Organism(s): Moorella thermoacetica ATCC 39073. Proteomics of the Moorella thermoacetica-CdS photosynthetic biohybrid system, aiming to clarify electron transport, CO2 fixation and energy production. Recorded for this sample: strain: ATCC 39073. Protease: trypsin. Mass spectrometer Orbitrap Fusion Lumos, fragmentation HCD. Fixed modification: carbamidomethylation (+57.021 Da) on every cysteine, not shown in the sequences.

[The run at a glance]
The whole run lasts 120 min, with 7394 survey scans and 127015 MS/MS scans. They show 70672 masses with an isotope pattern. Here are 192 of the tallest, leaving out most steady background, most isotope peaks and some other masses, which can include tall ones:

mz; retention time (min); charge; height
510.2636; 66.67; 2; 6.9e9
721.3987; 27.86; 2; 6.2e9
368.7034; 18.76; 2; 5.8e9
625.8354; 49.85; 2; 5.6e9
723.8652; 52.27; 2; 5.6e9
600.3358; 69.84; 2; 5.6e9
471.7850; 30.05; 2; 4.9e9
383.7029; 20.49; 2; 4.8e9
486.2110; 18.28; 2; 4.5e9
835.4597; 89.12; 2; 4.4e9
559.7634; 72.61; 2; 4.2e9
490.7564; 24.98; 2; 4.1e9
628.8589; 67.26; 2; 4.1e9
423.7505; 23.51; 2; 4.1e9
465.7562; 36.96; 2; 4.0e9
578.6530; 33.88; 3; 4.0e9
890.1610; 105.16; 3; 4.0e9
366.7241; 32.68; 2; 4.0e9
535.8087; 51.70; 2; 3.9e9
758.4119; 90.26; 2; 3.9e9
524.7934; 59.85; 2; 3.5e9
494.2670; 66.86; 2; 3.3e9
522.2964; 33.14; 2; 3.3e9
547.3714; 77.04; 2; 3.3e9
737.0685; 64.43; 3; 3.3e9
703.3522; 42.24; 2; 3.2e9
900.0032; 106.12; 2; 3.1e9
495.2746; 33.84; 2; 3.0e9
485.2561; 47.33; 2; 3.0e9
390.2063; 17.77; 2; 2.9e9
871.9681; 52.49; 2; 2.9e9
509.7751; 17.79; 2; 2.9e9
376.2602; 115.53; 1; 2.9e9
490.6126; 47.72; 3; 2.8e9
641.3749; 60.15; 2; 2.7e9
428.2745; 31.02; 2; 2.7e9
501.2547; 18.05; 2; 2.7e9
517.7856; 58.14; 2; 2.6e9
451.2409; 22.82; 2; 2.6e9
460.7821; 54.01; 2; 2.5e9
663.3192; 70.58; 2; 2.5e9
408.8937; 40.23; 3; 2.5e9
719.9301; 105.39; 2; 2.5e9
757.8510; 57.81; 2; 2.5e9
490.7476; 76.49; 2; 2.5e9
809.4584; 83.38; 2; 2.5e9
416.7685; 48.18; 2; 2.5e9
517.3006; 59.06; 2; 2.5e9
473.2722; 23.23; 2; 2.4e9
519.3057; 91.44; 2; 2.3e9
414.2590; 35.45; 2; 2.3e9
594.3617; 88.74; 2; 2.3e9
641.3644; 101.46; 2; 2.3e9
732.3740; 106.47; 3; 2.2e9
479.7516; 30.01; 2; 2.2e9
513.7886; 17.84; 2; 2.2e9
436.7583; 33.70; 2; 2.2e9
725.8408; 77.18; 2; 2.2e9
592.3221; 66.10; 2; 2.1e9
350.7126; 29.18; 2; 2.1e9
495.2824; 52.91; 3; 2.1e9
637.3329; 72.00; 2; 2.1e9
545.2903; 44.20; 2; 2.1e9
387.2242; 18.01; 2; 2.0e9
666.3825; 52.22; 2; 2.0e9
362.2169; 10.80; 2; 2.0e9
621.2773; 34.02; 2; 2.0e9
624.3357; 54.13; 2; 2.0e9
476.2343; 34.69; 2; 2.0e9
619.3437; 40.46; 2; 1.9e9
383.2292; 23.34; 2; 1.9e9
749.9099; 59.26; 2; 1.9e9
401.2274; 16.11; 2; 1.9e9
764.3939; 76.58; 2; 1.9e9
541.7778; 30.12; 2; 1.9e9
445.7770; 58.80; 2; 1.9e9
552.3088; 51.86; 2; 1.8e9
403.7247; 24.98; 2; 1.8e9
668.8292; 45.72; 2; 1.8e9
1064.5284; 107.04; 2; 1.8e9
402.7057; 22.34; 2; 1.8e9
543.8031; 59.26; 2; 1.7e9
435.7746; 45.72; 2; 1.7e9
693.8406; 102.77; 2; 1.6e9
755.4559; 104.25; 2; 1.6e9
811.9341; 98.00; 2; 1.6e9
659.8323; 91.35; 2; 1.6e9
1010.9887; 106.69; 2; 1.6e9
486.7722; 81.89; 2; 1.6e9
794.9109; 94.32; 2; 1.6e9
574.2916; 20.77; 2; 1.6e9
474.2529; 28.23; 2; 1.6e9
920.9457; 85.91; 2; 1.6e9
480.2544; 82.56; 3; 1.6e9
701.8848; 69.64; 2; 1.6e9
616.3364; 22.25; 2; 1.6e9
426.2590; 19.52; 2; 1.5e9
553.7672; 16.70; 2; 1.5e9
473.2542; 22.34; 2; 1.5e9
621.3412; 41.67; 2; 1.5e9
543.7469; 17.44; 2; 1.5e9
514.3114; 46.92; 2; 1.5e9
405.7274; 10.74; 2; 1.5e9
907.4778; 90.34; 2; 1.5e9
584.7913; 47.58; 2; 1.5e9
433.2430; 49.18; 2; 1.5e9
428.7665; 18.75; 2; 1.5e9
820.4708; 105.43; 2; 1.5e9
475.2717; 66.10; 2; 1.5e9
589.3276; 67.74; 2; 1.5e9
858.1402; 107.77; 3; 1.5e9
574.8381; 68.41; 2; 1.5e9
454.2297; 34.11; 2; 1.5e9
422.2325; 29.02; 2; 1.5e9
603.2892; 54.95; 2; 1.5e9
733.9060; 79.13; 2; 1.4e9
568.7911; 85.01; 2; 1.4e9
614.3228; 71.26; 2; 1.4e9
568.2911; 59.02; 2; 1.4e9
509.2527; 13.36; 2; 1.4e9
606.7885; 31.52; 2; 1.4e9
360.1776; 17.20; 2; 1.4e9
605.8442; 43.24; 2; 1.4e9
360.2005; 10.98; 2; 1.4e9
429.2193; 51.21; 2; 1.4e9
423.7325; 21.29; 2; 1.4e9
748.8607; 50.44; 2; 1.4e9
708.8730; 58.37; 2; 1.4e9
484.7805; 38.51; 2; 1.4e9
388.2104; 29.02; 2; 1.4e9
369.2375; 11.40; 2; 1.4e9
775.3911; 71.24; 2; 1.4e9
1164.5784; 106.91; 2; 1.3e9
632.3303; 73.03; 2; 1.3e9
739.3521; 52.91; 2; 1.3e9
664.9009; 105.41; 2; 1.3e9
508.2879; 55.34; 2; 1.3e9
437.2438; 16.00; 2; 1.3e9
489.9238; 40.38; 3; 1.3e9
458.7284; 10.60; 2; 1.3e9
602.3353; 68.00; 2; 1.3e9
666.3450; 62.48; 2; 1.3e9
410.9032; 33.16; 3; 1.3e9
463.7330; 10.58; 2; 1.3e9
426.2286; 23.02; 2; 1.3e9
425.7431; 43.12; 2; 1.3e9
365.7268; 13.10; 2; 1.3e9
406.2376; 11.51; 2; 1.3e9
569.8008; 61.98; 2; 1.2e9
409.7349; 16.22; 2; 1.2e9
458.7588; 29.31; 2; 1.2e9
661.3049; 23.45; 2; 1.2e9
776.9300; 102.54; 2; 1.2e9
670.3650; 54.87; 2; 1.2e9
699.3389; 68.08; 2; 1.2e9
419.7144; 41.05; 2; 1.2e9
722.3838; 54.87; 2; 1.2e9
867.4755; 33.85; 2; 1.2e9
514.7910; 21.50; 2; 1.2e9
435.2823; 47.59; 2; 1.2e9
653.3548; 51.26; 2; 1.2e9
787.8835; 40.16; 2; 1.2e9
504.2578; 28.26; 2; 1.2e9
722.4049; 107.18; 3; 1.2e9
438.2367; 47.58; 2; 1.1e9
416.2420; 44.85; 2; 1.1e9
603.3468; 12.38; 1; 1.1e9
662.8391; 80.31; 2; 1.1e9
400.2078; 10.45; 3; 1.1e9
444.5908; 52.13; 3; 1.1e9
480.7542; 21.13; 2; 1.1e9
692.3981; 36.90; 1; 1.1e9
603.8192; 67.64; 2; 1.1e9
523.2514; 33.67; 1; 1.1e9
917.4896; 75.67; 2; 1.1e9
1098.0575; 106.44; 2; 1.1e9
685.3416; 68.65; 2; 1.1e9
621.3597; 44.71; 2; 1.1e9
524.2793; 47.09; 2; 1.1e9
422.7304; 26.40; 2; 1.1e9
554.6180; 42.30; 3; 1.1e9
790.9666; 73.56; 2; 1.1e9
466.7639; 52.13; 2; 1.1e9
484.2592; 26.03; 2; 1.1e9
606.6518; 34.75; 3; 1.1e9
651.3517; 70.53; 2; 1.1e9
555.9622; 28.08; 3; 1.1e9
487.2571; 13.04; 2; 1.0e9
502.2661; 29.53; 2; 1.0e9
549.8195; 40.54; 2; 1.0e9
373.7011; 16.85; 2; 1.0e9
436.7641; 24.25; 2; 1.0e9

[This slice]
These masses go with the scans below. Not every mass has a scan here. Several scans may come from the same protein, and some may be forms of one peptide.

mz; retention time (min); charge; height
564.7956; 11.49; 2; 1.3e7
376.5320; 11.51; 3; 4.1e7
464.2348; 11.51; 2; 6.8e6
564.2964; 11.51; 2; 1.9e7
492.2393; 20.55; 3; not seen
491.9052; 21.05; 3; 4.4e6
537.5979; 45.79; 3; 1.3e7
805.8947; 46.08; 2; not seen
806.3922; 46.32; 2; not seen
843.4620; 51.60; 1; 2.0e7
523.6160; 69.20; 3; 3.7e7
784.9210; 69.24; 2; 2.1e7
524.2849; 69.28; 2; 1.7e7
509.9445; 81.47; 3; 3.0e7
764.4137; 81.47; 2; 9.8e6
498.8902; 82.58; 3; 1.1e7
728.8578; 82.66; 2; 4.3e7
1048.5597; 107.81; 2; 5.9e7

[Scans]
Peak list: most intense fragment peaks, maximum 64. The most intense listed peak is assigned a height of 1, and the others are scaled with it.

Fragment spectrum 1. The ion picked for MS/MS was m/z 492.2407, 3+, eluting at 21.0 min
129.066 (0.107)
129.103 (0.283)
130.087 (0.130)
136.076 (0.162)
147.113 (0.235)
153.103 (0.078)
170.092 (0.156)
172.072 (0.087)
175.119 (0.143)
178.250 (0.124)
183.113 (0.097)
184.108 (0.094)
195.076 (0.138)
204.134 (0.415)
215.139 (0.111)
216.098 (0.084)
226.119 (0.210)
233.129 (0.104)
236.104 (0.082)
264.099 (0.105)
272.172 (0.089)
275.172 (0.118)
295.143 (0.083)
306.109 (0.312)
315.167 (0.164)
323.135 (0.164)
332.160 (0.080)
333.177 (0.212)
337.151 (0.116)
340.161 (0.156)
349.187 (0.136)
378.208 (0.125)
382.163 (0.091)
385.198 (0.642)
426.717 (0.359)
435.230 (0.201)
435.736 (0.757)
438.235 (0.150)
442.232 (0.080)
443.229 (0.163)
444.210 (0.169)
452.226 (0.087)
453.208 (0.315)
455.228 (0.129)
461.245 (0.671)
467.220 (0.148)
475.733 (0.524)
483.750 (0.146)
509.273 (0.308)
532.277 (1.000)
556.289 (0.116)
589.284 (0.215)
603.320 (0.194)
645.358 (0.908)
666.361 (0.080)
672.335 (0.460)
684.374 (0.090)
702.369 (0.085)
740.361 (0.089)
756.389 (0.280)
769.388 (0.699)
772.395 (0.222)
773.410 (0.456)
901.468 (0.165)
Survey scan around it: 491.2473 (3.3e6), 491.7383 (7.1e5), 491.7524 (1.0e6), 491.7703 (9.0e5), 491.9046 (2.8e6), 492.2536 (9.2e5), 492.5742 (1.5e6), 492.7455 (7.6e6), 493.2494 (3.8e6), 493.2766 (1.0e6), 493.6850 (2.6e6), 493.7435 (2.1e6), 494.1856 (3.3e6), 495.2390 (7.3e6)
Peaks accounted for: b(2)+ (129.07) | immonium Y (136.08) | y(1)+ (175.12) | y(4)++ (295.14) | y(3)+ (452.23) | y(9)-NH3++ (556.29) | y(4)+ (589.28) | y(5)+ (702.37) | y(6)-NH3+ (756.39) | y(6)+ (773.41) | y(7)+ (901.47)
Assignment: GAGCQVQAIHNYR via the M+1 peak
Assignment confidence: 90%
Alternatives: none

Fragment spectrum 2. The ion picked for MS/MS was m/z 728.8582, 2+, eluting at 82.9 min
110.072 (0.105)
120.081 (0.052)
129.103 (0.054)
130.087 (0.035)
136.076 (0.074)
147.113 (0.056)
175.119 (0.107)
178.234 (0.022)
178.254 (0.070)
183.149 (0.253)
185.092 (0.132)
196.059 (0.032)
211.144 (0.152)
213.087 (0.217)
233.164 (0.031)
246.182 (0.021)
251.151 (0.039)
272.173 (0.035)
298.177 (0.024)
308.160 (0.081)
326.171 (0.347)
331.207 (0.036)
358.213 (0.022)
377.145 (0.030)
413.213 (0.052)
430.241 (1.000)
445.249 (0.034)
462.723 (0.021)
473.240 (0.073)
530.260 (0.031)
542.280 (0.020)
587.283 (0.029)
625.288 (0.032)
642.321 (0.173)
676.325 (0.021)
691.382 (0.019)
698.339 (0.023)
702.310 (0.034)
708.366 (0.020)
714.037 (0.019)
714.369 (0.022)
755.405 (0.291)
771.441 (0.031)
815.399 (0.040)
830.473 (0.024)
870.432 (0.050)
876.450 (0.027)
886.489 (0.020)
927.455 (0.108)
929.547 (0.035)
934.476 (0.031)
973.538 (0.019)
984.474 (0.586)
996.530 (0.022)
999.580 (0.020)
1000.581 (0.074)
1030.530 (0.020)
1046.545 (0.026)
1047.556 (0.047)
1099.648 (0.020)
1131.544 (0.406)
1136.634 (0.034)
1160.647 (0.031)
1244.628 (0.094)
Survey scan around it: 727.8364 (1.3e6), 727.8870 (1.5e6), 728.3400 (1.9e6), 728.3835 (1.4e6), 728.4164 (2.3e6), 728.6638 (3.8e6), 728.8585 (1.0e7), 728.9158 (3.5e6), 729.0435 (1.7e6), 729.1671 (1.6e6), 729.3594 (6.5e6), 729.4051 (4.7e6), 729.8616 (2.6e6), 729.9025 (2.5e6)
Peaks accounted for: immonium F (120.08) | y(1)+ (175.12) | internal-PL-CO (183.15) | a(2)+ (185.09) | internal-PL (211.14) | b(2)+ (213.09) | a(3)+ (298.18) | b(3)-H2O+ (308.16) | b(3)+ (326.17) | internal-PLF (358.21) | internal-FGGD (377.15) | y(4)-NH3+ (413.21) | y(4)+ (430.24) | b(4)+ (473.24) | b(5)+ (530.26) | b(6)+ (587.28) | y(6)-NH3+ (625.29) | y(6)+ (642.32) | b(7)+ (702.31) | y(7)+ (755.41) | b(8)+ (815.40) | y(8)+ (870.43) | y(9)+ (927.46) | y(10)+ (984.47) | y(11)+ (1131.54) | y(12)+ (1244.63)
Assignment: DPLFGGDLPDPSAR
Assignment confidence: 99%
Alternatives: none
Likely interfering peptide: ESAAVAVESGLIVGR [z=2] - y(3)+ (331.21) | y(8)+ (830.47) | y(9)+ (929.55) | y(10)+ (1000.58) | y(11)+ (1099.65)

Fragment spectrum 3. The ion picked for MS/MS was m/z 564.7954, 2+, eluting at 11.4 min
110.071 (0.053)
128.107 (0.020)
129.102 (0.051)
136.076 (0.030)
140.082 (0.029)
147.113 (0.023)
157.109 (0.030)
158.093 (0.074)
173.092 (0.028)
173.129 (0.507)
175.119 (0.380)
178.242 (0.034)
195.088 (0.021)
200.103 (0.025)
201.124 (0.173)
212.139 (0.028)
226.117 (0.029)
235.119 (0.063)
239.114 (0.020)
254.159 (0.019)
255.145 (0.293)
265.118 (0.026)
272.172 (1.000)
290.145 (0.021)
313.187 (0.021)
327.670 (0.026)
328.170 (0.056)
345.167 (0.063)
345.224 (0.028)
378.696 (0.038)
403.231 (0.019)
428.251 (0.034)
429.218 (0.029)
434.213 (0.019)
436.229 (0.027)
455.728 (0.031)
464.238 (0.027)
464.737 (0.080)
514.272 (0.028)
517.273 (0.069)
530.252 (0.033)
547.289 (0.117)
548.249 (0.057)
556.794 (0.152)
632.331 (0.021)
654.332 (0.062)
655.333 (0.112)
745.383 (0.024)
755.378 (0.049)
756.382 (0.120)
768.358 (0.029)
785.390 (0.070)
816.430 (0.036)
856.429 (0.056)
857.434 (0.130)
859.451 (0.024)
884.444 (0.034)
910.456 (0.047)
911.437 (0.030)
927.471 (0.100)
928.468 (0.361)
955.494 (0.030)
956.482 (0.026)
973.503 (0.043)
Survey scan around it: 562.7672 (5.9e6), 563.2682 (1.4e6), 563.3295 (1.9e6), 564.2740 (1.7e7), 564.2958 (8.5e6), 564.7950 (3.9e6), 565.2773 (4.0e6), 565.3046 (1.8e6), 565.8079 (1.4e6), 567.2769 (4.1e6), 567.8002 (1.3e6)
Peaks accounted for: immonium H (110.07) | y(1)-H2O+ (157.11) | y(1)-NH3+ (158.09) | a(2)+ (173.13) | y(1)+ (175.12) | b(2)+ (201.12) | y(2)+ (290.15) | y(5)++ (327.67) | y(5)++ M+1 (328.17) | y(3)+ (403.23) | y(8)-NH3++ (455.73) | y(8)++ (464.24) | y(8)++ M+1 (464.74) | y(4)+ (517.27) | y(5)+ (654.33) | y(5)+ M+1 (655.33) | y(6)+ (755.38) | y(6)+ M+1 (756.38) | y(7)+ (856.43) | y(7)+ M+1 (857.43) | y(8)+ (927.47) | y(8)+ M+1 (928.47)
Assignment: TVATTHNLDR via the M+1 peak
Assignment confidence: 99%
Alternatives: none

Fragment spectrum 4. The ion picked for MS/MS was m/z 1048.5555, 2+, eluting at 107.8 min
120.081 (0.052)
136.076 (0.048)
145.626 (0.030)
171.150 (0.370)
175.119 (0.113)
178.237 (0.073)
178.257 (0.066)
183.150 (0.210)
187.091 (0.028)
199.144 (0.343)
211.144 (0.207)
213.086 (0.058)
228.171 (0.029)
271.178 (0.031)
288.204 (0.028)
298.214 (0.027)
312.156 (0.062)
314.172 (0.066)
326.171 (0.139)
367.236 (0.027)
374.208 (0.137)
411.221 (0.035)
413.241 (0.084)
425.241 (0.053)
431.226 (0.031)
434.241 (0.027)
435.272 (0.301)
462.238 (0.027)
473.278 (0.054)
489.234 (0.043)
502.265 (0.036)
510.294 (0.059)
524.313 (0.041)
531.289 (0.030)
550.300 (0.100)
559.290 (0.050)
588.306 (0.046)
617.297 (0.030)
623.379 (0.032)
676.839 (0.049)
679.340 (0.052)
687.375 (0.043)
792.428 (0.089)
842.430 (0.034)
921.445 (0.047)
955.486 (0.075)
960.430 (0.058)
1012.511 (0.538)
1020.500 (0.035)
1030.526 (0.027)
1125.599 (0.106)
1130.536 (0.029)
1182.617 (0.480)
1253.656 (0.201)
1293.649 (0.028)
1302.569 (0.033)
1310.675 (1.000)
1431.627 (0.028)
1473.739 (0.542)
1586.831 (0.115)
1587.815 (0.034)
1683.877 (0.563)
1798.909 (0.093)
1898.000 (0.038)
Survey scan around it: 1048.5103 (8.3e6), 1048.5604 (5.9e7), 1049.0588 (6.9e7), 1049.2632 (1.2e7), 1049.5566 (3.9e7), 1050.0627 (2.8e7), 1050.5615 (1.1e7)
Peaks accounted for: immonium F (120.08) | immonium Y (136.08) | a(2)+ (171.15) | y(1)+ (175.12) | internal-PL-CO (183.15) | b(2)+ (199.14) | internal-PL (211.14) | internal-DP (213.09) | y(2)-NH3+ (271.18) | y(2)+ (288.20) | b(3)+ (298.21) | internal-VDP (312.16) | internal-VVD (314.17) | internal-DPL (326.17) | internal-PLY (374.21) | b(4)+ (413.24) | internal-VDPL (425.24) | y(3)+ (435.27) | internal-DPLY (489.23) | internal-PLYGA (502.27) | b(5)+ (510.29) | y(4)+ (550.30) | internal-PLYGAG (559.29) | b(6)+ (623.38) | y(5)+ (679.34) | y(6)+ (792.43) | y(7)+ (955.49) | y(8)+ (1012.51) | y(9)+ (1125.60) | y(10)+ (1182.62) | y(11)+ (1253.66) | y(12)-NH3+ (1293.65) | y(12)+ (1310.68) | y(13)+ (1473.74) | y(14)+ (1586.83) | y(15)+ (1683.88) | y(16)+ (1798.91)
Assignment: VVVDPLYGAGIGYLEDFLR
Assignment confidence: 99%
Alternatives: none

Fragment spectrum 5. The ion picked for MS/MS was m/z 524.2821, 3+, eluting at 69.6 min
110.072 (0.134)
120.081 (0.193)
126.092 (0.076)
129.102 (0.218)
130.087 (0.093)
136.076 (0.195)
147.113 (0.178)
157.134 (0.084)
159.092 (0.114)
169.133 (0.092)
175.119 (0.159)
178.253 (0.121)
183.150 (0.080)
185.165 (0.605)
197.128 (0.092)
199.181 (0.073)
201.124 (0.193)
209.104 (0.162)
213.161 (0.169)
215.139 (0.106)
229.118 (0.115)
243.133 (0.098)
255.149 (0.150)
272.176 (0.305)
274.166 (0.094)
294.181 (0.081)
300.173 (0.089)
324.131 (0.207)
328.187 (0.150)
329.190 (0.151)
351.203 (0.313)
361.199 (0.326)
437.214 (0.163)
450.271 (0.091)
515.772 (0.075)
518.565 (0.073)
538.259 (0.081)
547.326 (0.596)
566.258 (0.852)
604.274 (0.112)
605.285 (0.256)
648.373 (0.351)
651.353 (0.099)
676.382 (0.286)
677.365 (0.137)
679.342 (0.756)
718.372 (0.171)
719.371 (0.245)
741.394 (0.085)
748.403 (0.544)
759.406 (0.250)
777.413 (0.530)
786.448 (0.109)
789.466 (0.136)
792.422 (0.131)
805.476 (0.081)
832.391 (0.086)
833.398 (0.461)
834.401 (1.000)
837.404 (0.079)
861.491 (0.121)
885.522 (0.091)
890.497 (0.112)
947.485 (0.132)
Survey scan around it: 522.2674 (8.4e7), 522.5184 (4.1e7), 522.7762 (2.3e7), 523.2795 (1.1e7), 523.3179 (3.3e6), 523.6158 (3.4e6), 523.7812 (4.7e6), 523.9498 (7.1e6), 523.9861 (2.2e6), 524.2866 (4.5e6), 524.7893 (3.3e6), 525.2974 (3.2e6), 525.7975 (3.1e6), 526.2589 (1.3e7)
Peaks accounted for: immonium H (110.07) | immonium F (120.08) | y(1)-H2O+ (129.10) | y(1)-NH3+ (130.09) | y(1)+ (147.11) | b(2)+ (209.10) | y(5)++ (274.17) | y(2)+ (294.18) | b(3)+ (324.13) | y(3)+ (351.20) | b(4)+ (437.21) | y(4)+ (450.27) | a(5)+ (538.26) | y(5)+ (547.33) | b(5)+ (566.26) | y(6)+ (648.37) | b(6)+ (679.34) | y(7)-H2O+ (759.41) | y(7)+ (777.41) | b(7)+ (792.42) | y(8)+ (890.50)
Assignment: AHDLEIIETPVGFK via the M+2 peak
Assignment confidence: 99%
Alternatives: none

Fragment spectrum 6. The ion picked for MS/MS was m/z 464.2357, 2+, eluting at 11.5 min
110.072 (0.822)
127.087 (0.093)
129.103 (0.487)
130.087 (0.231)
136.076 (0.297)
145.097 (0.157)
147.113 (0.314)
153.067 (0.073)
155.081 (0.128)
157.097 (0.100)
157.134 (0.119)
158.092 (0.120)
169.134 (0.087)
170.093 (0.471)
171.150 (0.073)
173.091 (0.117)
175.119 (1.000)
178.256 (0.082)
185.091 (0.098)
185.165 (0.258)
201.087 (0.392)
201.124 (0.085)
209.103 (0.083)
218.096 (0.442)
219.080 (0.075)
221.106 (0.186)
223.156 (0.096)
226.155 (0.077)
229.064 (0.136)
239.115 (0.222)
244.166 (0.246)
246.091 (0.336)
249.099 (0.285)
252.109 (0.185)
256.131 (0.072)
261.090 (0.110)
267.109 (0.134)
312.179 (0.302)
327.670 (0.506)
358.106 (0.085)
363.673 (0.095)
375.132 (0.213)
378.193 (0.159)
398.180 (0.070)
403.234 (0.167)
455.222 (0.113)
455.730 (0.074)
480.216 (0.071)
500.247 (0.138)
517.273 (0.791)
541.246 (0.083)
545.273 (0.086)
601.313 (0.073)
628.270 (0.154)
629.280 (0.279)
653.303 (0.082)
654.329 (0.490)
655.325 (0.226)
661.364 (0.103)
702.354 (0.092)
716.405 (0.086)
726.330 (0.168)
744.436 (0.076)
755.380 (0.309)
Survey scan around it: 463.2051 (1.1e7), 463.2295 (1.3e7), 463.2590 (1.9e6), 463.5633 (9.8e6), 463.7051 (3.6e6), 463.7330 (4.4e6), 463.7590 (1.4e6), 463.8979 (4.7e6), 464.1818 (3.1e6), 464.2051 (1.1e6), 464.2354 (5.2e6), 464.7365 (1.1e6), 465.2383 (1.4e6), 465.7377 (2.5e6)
Peaks accounted for: immonium H (110.07) | a(2)+ (145.10) | b(2)-H2O+ (155.08) | y(1)-NH3+ (158.09) | b(2)+ (173.09) | y(1)+ (175.12) | b(3)-H2O+ (256.13) | y(5)++ (327.67) | y(6)++ (378.19) | y(3)+ (403.23) | y(4)-NH3+ (500.25) | y(4)+ (517.27) | y(5)+ (654.33) | y(6)+ (755.38)
Assignment: ATTHNLDR
Assignment confidence: 99%
Alternatives: none

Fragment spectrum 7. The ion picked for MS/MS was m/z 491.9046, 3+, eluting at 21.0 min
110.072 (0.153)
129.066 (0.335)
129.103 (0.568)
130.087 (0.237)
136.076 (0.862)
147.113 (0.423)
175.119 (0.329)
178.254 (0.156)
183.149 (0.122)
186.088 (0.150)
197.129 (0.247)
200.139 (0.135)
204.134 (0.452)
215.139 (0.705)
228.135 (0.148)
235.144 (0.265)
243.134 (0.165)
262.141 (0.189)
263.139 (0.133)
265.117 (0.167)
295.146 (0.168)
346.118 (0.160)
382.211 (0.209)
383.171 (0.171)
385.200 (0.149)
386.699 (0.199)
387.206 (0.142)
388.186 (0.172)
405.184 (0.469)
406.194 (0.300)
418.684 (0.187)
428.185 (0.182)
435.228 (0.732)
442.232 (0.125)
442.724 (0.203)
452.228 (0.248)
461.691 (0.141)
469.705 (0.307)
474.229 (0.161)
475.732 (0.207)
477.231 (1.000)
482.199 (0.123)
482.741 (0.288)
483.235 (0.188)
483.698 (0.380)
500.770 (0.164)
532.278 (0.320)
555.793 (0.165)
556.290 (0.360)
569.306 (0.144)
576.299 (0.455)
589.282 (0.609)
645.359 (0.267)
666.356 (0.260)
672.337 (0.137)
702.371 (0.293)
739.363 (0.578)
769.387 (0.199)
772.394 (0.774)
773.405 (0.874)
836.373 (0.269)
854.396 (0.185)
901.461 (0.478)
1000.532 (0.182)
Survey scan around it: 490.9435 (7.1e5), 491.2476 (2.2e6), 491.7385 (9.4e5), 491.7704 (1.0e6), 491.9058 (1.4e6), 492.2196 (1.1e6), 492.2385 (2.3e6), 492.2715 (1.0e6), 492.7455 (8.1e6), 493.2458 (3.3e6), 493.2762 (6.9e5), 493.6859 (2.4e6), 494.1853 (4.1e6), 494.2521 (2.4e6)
Peaks accounted for: immonium H (110.07) | b(2)+ (129.07) | immonium Y (136.08) | y(1)+ (175.12) | b(3)+ (186.09) | y(4)++ (295.15) | b(4)+ (346.12) | y(6)++ (387.21) | y(7)-NH3++ (442.72) | y(3)+ (452.23) | y(8)++ (500.77) | y(9)-NH3++ (556.29) | y(4)+ (589.28) | y(5)+ (702.37) | y(6)+ (773.41) | y(7)+ (901.46) | y(8)+ (1000.53)
Assignment: GAGCQVQAIHNYR
Assignment confidence: 99%
Alternatives: none
Likely interfering peptide: EIYVASDGK [z=2] - y(1)+ (147.11) | y(2)+ (204.13) | b(2)+ (243.13) | y(4)+ (406.19) | y(5)+ (477.23) | b(5)+ (576.30) | y(7)+ (739.36)

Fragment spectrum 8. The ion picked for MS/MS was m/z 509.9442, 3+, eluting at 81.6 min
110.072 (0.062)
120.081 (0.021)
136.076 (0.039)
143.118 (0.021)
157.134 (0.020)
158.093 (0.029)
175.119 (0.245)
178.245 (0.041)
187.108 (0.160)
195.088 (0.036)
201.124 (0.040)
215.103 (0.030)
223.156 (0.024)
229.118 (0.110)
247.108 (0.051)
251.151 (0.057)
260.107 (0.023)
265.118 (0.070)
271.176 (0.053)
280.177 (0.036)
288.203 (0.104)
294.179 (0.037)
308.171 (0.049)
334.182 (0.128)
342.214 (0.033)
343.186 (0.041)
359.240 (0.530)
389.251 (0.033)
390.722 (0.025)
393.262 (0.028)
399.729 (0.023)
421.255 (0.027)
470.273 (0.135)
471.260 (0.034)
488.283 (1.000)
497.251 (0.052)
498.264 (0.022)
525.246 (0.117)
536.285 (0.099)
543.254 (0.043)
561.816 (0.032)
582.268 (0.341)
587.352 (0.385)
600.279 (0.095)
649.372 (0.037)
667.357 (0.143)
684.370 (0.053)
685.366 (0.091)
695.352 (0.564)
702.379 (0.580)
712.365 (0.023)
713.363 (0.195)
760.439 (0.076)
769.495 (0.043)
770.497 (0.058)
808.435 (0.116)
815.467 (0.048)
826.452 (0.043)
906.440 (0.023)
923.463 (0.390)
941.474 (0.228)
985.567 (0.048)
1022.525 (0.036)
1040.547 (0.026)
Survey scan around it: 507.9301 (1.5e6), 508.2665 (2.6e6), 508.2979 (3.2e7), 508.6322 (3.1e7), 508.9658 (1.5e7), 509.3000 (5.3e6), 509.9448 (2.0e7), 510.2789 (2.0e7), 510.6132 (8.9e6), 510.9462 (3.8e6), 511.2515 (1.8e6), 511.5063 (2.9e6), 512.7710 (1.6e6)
Peaks accounted for: immonium H (110.07) | immonium Y (136.08) | y(1)-NH3+ (158.09) | y(1)+ (175.12) | internal-DV-CO (187.11) | internal-HG (195.09) | internal-ID-CO (201.12) | internal-DV (215.10) | internal-LH-CO (223.16) | internal-ID (229.12) | internal-LH (251.15) | a(2)+ (265.12) | y(2)-NH3+ (271.18) | y(2)+ (288.20) | y(5)++ (294.18) | internal-LHG (308.17) | y(3)-NH3+ (342.21) | y(3)+ (359.24) | internal-LHGL (421.26) | y(4)-H2O+ (470.27) | y(4)-NH3+ (471.26) | y(4)+ (488.28) | b(4)-H2O+ (525.25) | b(4)+ (543.25) | y(10)++ (561.82) | b(5)-H2O+ (582.27) | y(5)+ (587.35) | b(5)+ (600.28) | y(6)-H2O+ (684.37) | a(6)+ (685.37) | b(6)-H2O+ (695.35) | y(6)+ (702.38) | b(6)+ (713.36) | b(7)-H2O+ (808.44) | y(7)+ (815.47) | b(7)+ (826.45) | b(8)-H2O+ (923.46) | b(8)+ (941.47) | y(9)+ (985.57) | b(9)-H2O+ (1022.53) | b(9)+ (1040.55)
Assignment: EYLHGLIDVEALR
Assignment confidence: 99%
Alternatives: none

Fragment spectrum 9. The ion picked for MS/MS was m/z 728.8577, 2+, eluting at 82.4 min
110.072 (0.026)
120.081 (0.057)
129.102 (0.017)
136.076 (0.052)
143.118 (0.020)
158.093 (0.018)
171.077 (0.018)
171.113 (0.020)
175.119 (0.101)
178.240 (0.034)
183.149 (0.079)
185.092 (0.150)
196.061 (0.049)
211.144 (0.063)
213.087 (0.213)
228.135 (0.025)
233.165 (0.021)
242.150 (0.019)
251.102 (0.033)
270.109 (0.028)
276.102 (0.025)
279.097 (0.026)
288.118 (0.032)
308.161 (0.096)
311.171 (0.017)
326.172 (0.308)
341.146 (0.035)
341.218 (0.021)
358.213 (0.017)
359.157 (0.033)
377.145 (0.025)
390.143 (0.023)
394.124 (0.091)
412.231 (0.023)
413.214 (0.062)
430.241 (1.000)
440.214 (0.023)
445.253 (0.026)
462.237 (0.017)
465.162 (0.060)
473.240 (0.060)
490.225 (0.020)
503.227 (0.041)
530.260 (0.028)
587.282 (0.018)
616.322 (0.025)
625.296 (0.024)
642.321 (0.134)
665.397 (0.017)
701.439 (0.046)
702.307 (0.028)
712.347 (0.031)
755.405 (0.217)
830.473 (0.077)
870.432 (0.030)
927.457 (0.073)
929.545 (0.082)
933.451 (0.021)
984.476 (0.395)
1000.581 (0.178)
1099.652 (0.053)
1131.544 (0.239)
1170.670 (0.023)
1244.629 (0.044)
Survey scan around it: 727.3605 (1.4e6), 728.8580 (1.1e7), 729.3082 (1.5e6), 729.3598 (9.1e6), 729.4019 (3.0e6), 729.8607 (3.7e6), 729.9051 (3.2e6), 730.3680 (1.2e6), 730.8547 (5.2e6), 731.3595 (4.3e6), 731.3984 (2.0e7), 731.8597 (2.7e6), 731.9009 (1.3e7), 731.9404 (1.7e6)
The same precursor as scan 2. Shared peaks include scan 2's y(4)+, y(6)+, y(7)+, y(8)+, y(9)+, y(10)+, y(11)+ and y(12)+.
Peaks accounted for: immonium F (120.08) | y(1)-NH3+ (158.09) | y(1)+ (175.12) | internal-PL-CO (183.15) | a(2)+ (185.09) | internal-PL (211.14) | b(2)+ (213.09) | b(3)-H2O+ (308.16) | b(3)+ (326.17) | internal-PLF (358.21) | internal-FGGD (377.15) | y(4)-H2O+ (412.23) | y(4)-NH3+ (413.21) | y(4)+ (430.24) | b(4)+ (473.24) | b(5)+ (530.26) | b(6)+ (587.28) | y(6)-NH3+ (625.30) | y(6)+ (642.32) | b(7)+ (702.31) | y(7)+ (755.41) | y(8)+ (870.43) | y(9)+ (927.46) | y(10)+ (984.48) | y(11)+ (1131.54) | y(12)+ (1244.63)
Assignment: DPLFGGDLPDPSAR
Assignment confidence: 99%
Alternatives: none
Likely interfering peptide: ESAAVAVESGLIVGR [z=2] - b(3)+ (288.12) | b(4)+ (359.16) | y(8)+ (830.47) | y(9)+ (929.55) | y(10)+ (1000.58) | y(11)+ (1099.65)

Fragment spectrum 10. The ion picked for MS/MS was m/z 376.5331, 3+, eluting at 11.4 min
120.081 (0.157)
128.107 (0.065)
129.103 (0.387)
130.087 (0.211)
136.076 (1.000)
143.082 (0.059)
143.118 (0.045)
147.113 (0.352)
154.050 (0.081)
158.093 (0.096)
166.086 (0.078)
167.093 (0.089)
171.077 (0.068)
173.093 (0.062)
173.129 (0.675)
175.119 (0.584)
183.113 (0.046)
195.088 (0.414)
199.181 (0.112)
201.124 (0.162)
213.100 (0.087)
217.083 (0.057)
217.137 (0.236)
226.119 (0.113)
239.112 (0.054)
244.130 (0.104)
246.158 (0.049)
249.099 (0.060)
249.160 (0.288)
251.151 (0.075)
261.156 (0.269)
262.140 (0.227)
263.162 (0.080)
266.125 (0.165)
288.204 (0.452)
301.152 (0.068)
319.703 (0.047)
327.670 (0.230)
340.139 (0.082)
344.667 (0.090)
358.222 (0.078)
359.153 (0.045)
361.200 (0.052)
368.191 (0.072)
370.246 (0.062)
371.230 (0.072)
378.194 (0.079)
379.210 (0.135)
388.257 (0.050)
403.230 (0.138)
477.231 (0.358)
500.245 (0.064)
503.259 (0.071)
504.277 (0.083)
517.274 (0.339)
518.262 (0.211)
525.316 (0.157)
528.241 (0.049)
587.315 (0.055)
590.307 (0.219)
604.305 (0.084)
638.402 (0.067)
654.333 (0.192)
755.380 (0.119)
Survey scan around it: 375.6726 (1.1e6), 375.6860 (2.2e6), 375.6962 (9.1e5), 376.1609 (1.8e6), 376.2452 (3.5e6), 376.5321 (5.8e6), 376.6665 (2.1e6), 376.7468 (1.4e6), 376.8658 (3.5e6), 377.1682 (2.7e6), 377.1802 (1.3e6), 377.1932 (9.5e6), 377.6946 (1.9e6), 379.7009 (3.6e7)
Compared with scan 6, this peptide measures about 200.12 Da heavier. The two peak together, so the shorter may have broken off the longer in the ion source. Recurring here: scan 6's y(1)+, y(3)+, y(4)+, y(5)+, y(5)++, y(6)+ and y(6)++.
Peaks accounted for: y(1)-NH3+ (158.09) | a(2)+ (173.13) | y(1)+ (175.12) | b(2)-H2O+ (183.11) | b(2)+ (201.12) | y(5)++ (327.67) | y(6)++ (378.19) | y(3)+ (403.23) | y(4)-NH3+ (500.25) | y(4)+ (517.27) | y(5)+ (654.33) | y(6)+ (755.38)
Assignment: TVATTHNLDR
Assignment confidence: 98%
Alternatives: none

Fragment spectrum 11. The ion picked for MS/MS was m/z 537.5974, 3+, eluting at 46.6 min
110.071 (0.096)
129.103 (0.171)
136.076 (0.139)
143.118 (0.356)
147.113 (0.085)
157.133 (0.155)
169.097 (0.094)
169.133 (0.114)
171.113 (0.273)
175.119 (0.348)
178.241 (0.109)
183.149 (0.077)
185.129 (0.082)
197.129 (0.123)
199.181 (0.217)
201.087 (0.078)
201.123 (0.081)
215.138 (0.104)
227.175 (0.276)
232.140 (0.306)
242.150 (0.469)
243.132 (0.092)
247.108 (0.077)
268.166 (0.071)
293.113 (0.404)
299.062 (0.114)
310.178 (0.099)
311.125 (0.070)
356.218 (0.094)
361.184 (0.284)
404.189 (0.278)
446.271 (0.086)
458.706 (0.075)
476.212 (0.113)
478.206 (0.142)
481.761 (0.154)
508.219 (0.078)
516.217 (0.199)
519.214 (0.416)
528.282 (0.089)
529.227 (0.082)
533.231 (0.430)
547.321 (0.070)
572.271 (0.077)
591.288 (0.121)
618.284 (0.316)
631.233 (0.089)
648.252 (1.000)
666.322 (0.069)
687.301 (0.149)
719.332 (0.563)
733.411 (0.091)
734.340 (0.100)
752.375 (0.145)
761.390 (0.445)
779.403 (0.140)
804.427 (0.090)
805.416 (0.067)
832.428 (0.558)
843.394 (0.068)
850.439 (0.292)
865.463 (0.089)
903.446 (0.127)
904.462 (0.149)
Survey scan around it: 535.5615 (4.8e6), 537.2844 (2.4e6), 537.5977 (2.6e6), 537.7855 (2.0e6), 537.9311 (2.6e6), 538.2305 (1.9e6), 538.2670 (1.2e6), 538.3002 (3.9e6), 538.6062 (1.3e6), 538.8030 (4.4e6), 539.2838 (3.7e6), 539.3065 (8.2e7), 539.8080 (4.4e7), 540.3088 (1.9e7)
Peaks accounted for: immonium H (110.07) | y(1)+ (175.12) | internal-GLA (242.15) | y(3)+ (361.18) | y(4)+ (476.21) | b(5)-H2O+ (478.21) | y(5)+ (533.23) | b(6)-H2O+ (591.29) | y(6)-NH3+ (631.23) | y(6)+ (648.25) | b(7)+ (666.32) | b(8)-H2O+ (761.39) | b(8)+ (779.40) | b(9)-H2O+ (832.43) | b(9)+ (850.44)
Assignment: ETGAHLGLALDGDADR
Assignment confidence: 99%
Alternatives: none

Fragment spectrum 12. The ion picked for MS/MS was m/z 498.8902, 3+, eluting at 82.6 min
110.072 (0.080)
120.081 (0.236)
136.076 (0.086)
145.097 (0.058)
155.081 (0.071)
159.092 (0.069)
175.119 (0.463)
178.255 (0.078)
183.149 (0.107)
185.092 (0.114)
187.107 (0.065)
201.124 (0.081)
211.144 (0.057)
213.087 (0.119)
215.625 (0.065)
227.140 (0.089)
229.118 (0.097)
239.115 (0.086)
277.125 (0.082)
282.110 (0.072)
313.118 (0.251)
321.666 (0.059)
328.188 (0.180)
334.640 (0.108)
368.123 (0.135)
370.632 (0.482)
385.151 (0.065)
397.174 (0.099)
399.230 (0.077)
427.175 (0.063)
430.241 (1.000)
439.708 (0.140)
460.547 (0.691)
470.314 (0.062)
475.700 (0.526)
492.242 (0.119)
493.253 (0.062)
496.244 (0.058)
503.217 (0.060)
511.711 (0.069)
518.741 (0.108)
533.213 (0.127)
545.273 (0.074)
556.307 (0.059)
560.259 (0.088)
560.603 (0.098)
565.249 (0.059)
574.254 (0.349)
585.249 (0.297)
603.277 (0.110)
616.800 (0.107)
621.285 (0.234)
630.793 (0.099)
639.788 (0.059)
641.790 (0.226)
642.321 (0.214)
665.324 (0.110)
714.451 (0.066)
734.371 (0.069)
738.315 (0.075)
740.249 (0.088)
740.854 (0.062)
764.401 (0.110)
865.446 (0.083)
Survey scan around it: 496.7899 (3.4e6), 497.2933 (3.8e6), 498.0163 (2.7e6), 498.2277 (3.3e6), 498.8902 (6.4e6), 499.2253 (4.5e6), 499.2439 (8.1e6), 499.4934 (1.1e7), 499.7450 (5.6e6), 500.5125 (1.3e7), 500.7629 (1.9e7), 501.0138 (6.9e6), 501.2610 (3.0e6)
Compared with scan 2, the neutral mass is about 37.95 Da heavier. The peaks in common include scan 2's b(2)+, y(1)+, y(4)+ and y(6)+.
Peaks accounted for: immonium F (120.08) | y(1)+ (175.12) | a(2)+ (185.09) | b(2)+ (213.09) | y(4)++ (215.63) | y(6)++ (321.67) | internal-PDPS (397.17) | y(4)+ (430.24) | y(13)+++ (460.55) | y(10)++ (511.71) | y(5)+ (545.27) | y(11)++ (585.25) | y(12)++ (641.79) | y(6)+ (642.32)
Assignment: DPLFGGDLPDPSAR plus a calcium ion in place of two protons (+37.947 Da), site not determined
Assignment confidence: 90%
Alternatives: none

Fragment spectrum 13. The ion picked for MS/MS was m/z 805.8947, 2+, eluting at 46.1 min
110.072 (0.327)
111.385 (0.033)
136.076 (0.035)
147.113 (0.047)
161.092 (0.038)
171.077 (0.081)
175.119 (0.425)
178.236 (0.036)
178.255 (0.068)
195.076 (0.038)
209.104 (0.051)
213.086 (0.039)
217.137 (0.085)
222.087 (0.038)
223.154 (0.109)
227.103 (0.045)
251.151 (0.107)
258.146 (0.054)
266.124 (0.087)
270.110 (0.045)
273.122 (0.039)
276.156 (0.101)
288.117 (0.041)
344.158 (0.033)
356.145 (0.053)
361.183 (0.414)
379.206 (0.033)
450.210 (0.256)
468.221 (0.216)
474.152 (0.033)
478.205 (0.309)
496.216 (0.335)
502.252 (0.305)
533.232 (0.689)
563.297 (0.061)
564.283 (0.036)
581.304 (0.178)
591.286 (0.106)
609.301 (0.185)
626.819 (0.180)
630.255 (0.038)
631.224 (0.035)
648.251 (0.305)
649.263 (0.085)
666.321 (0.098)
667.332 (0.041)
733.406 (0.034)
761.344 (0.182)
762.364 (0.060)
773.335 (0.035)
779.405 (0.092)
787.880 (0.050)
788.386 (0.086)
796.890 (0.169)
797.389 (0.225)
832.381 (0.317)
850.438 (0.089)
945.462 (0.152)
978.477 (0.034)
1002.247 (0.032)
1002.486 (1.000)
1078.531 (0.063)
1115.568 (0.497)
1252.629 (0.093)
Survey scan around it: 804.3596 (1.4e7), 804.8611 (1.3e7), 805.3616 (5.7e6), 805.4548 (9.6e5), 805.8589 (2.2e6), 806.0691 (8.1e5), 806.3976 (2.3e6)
The same neutral mass as scan 11, at another charge and at about the same time. The peaks in common include scan 11's b(7)+, b(8)+, b(9)+, y(1)+, y(3)+, y(5)+ and y(6)+.
Peaks accounted for: immonium H (110.07) | y(1)+ (175.12) | internal-AH (209.10) | b(2)-H2O+ (213.09) | internal-HL-CO (223.15) | internal-HL (251.15) | internal-GAH (266.12) | b(3)-H2O+ (270.11) | y(2)-NH3+ (273.12) | b(3)+ (288.12) | y(3)-NH3+ (344.16) | y(3)+ (361.18) | internal-GAHL (379.21) | a(5)+ (468.22) | b(5)-H2O+ (478.21) | b(5)+ (496.22) | y(5)+ (533.23) | a(6)+ (581.30) | b(6)-H2O+ (591.29) | b(6)+ (609.30) | y(12)++ (626.82) | y(6)-H2O+ (630.26) | y(6)-NH3+ (631.22) | y(6)+ (648.25) | b(7)+ (666.32) | y(7)+ (761.34) | b(8)+ (779.41) | parent-H2O++ (796.89) | parent-H2O++ M+1 (797.39) | y(8)+ (832.38) | b(9)+ (850.44) | y(9)+ (945.46) | y(10)+ (1002.49) | y(11)+ (1115.57) | y(12)+ (1252.63)
Assignment: ETGAHLGLALDGDADR
Assignment confidence: 99%
Alternatives: none

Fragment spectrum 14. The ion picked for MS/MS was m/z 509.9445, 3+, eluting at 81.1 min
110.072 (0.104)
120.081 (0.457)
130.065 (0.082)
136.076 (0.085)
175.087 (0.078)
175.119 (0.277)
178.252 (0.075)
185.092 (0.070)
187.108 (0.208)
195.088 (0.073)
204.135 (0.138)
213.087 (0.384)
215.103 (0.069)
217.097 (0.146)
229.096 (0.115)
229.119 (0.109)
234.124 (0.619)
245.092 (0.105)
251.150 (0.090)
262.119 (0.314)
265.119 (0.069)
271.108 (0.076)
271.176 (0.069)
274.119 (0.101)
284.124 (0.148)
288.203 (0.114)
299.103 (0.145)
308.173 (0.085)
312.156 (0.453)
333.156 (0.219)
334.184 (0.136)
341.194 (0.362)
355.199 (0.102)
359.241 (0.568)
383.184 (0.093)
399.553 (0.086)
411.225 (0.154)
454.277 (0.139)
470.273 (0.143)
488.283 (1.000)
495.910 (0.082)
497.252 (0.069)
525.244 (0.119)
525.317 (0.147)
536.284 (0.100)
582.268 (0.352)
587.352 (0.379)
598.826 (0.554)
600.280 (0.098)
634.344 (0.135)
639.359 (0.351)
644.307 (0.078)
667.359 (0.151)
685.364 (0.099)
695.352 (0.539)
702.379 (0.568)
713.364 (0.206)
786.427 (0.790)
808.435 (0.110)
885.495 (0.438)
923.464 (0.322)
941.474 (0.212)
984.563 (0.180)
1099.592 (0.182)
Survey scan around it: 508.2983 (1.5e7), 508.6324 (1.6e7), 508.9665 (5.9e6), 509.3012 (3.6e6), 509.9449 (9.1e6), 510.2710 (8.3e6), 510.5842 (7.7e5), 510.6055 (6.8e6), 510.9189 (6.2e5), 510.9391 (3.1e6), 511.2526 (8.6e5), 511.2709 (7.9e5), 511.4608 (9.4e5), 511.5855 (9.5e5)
Same precursor as scan 8. The peaks in common include scan 8's b(6)+, b(8)+, y(1)+, y(2)+, y(3)+, y(4)+, y(5)+ and y(6)+.
Peaks accounted for: immonium H (110.07) | immonium Y (136.08) | y(1)+ (175.12) | a(2)+ (265.12) | y(2)-NH3+ (271.18) | y(2)+ (288.20) | internal-LHG (308.17) | y(3)+ (359.24) | y(4)-H2O+ (470.27) | y(4)+ (488.28) | b(4)-H2O+ (525.24) | b(5)-H2O+ (582.27) | y(5)+ (587.35) | b(5)+ (600.28) | a(6)+ (685.36) | b(6)-H2O+ (695.35) | y(6)+ (702.38) | b(6)+ (713.36) | b(7)-H2O+ (808.44) | b(8)-H2O+ (923.46) | b(8)+ (941.47)
Assignment: EYLHGLIDVEALR
Assignment confidence: 99%
Alternatives: none

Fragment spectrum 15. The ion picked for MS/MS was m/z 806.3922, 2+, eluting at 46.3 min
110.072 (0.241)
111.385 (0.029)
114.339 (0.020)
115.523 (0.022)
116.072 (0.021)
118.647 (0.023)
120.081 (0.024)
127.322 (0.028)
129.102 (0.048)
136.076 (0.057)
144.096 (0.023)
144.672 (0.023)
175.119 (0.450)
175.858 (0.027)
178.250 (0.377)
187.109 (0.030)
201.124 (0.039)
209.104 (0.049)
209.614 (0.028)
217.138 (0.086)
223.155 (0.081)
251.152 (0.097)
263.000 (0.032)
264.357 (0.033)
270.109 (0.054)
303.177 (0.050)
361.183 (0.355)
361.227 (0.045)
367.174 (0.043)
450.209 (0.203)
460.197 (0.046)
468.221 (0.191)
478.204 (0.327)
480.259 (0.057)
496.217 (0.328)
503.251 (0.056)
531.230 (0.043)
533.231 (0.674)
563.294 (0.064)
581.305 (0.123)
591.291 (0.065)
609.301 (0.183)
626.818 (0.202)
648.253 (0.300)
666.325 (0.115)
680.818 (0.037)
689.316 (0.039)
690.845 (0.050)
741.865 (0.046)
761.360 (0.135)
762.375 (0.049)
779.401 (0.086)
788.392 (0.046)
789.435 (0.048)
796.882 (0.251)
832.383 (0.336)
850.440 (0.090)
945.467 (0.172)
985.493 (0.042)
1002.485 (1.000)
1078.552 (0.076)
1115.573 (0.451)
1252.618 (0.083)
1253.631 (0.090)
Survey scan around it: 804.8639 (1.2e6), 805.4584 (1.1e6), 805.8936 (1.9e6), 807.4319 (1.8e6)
Peaks accounted for: immonium H (110.07) | y(1)+ (175.12) | internal-AH (209.10) | internal-HL-CO (223.16) | internal-HL (251.15) | b(3)-H2O+ (270.11) | y(3)+ (361.18) | internal-TGAH (367.17) | a(5)+ (468.22) | b(5)-H2O+ (478.20) | b(5)+ (496.22) | y(5)+ (533.23) | a(6)+ (581.31) | b(6)-H2O+ (591.29) | b(6)+ (609.30) | y(12)++ (626.82) | y(6)+ (648.25) | b(7)+ (666.33) | y(14)++ (690.85) | b(8)+ (779.40) | parent-H2O++ (796.88) | y(8)+ (832.38) | b(9)+ (850.44) | y(9)+ (945.47) | y(10)+ (1002.49) | b(11)+ (1078.55) | y(11)+ (1115.57) | y(12)+ (1252.62) | y(12)+ M+1 (1253.63)
Assignment: ETGAHLGLALDGDADR via the M+1 peak
Assignment confidence: 99%
Alternatives: none

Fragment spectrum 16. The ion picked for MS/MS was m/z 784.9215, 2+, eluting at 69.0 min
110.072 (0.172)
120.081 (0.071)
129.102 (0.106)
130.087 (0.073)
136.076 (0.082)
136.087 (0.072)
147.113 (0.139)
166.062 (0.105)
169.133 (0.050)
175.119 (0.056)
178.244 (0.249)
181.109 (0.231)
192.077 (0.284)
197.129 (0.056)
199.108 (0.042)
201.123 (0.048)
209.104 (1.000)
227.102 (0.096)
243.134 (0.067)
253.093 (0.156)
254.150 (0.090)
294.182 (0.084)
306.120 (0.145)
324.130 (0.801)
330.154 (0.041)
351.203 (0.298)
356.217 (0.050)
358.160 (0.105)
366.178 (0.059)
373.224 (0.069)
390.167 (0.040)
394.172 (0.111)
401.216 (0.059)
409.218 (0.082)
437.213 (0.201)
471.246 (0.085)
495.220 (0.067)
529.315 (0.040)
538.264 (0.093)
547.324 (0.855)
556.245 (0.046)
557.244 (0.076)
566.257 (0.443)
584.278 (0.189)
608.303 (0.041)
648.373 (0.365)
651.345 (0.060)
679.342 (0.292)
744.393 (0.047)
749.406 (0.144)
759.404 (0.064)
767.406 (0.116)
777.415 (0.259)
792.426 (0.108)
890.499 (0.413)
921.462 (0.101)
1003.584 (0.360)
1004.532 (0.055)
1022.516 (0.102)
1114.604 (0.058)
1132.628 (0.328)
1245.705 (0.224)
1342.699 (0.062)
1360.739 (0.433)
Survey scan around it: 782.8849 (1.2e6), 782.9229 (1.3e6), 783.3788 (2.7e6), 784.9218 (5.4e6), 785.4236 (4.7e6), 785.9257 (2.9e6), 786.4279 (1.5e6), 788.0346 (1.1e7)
Peaks accounted for: immonium H (110.07) | immonium F (120.08) | y(1)-H2O+ (129.10) | y(1)-NH3+ (130.09) | y(1)+ (147.11) | internal-PV-CO (169.13) | a(2)+ (181.11) | internal-PV (197.13) | internal-TP (199.11) | b(2)+ (209.10) | internal-LE (243.13) | internal-HD (253.09) | internal-PVG (254.15) | y(2)+ (294.18) | b(3)-H2O+ (306.12) | b(3)+ (324.13) | y(3)+ (351.20) | internal-LEI (356.22) | internal-DLE (358.16) | internal-HDL (366.18) | internal-PVGF (401.22) | a(4)+ (409.22) | b(4)+ (437.21) | internal-DLEI (471.25) | internal-HDLE (495.22) | a(5)+ (538.26) | y(5)+ (547.32) | b(5)+ (566.26) | y(6)+ (648.37) | a(6)+ (651.35) | b(6)+ (679.34) | y(13)++ (749.41) | y(7)-H2O+ (759.40) | y(7)+ (777.42) | b(7)+ (792.43) | y(8)+ (890.50) | b(8)+ (921.46) | y(9)+ (1003.58) | b(9)+ (1022.52) | y(10)+ (1132.63) | y(11)+ (1245.71) | y(12)+ (1360.74)
Assignment: AHDLEIIETPVGFK
Assignment confidence: 99%
Alternatives: none

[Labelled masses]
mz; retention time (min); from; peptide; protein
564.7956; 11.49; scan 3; TVATTHNLDR via the M+1 peak; Phosphoglucomutase (Q2RLY3)
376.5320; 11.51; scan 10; TVATTHNLDR; Phosphoglucomutase (Q2RLY3)
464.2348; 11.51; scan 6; ATTHNLDR; Phosphoglucomutase (Q2RLY3)
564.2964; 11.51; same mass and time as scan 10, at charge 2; TVATTHNLDR; Phosphoglucomutase (Q2RLY3)
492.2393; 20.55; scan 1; GAGCQVQAIHNYR via the M+1 peak; Phosphoglucomutase (Q2RLY3)
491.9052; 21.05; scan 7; GAGCQVQAIHNYR; Phosphoglucomutase (Q2RLY3)
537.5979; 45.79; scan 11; ETGAHLGLALDGDADR; Phosphoglucomutase (Q2RLY3)
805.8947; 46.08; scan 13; ETGAHLGLALDGDADR; Phosphoglucomutase (Q2RLY3)
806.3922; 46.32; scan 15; ETGAHLGLALDGDADR via the M+1 peak; Phosphoglucomutase (Q2RLY3)
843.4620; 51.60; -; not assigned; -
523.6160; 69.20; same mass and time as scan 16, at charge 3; AHDLEIIETPVGFK; Phosphoglucomutase (Q2RLY3)
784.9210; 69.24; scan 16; AHDLEIIETPVGFK; Phosphoglucomutase (Q2RLY3)
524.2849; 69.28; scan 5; AHDLEIIETPVGFK via the M+2 peak; Phosphoglucomutase (Q2RLY3)
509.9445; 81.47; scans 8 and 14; EYLHGLIDVEALR; Phosphoglucomutase (Q2RLY3)
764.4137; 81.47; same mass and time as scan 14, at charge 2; EYLHGLIDVEALR; Phosphoglucomutase (Q2RLY3)
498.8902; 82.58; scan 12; DPLFGGDLPDPSAR with a calcium ion in place of two protons (+37.947 Da); the site is not settled; Phosphoglucomutase (Q2RLY3)
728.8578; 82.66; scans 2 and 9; DPLFGGDLPDPSAR; Phosphoglucomutase (Q2RLY3)
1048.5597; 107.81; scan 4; VVVDPLYGAGIGYLEDFLR; Phosphoglucomutase (Q2RLY3)

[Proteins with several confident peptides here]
- Scans 1, 2, 3, 4, 5, 6, 7, 8, 9, 10, 11, 12, 13, 14, 15 and 16: 8 peptides of Phosphoglucomutase (Moth_0221, Q2RLY3). These scans cover residues 166-178, 184-229, 240-255, 292-301 and 305-318 of its 471 residues.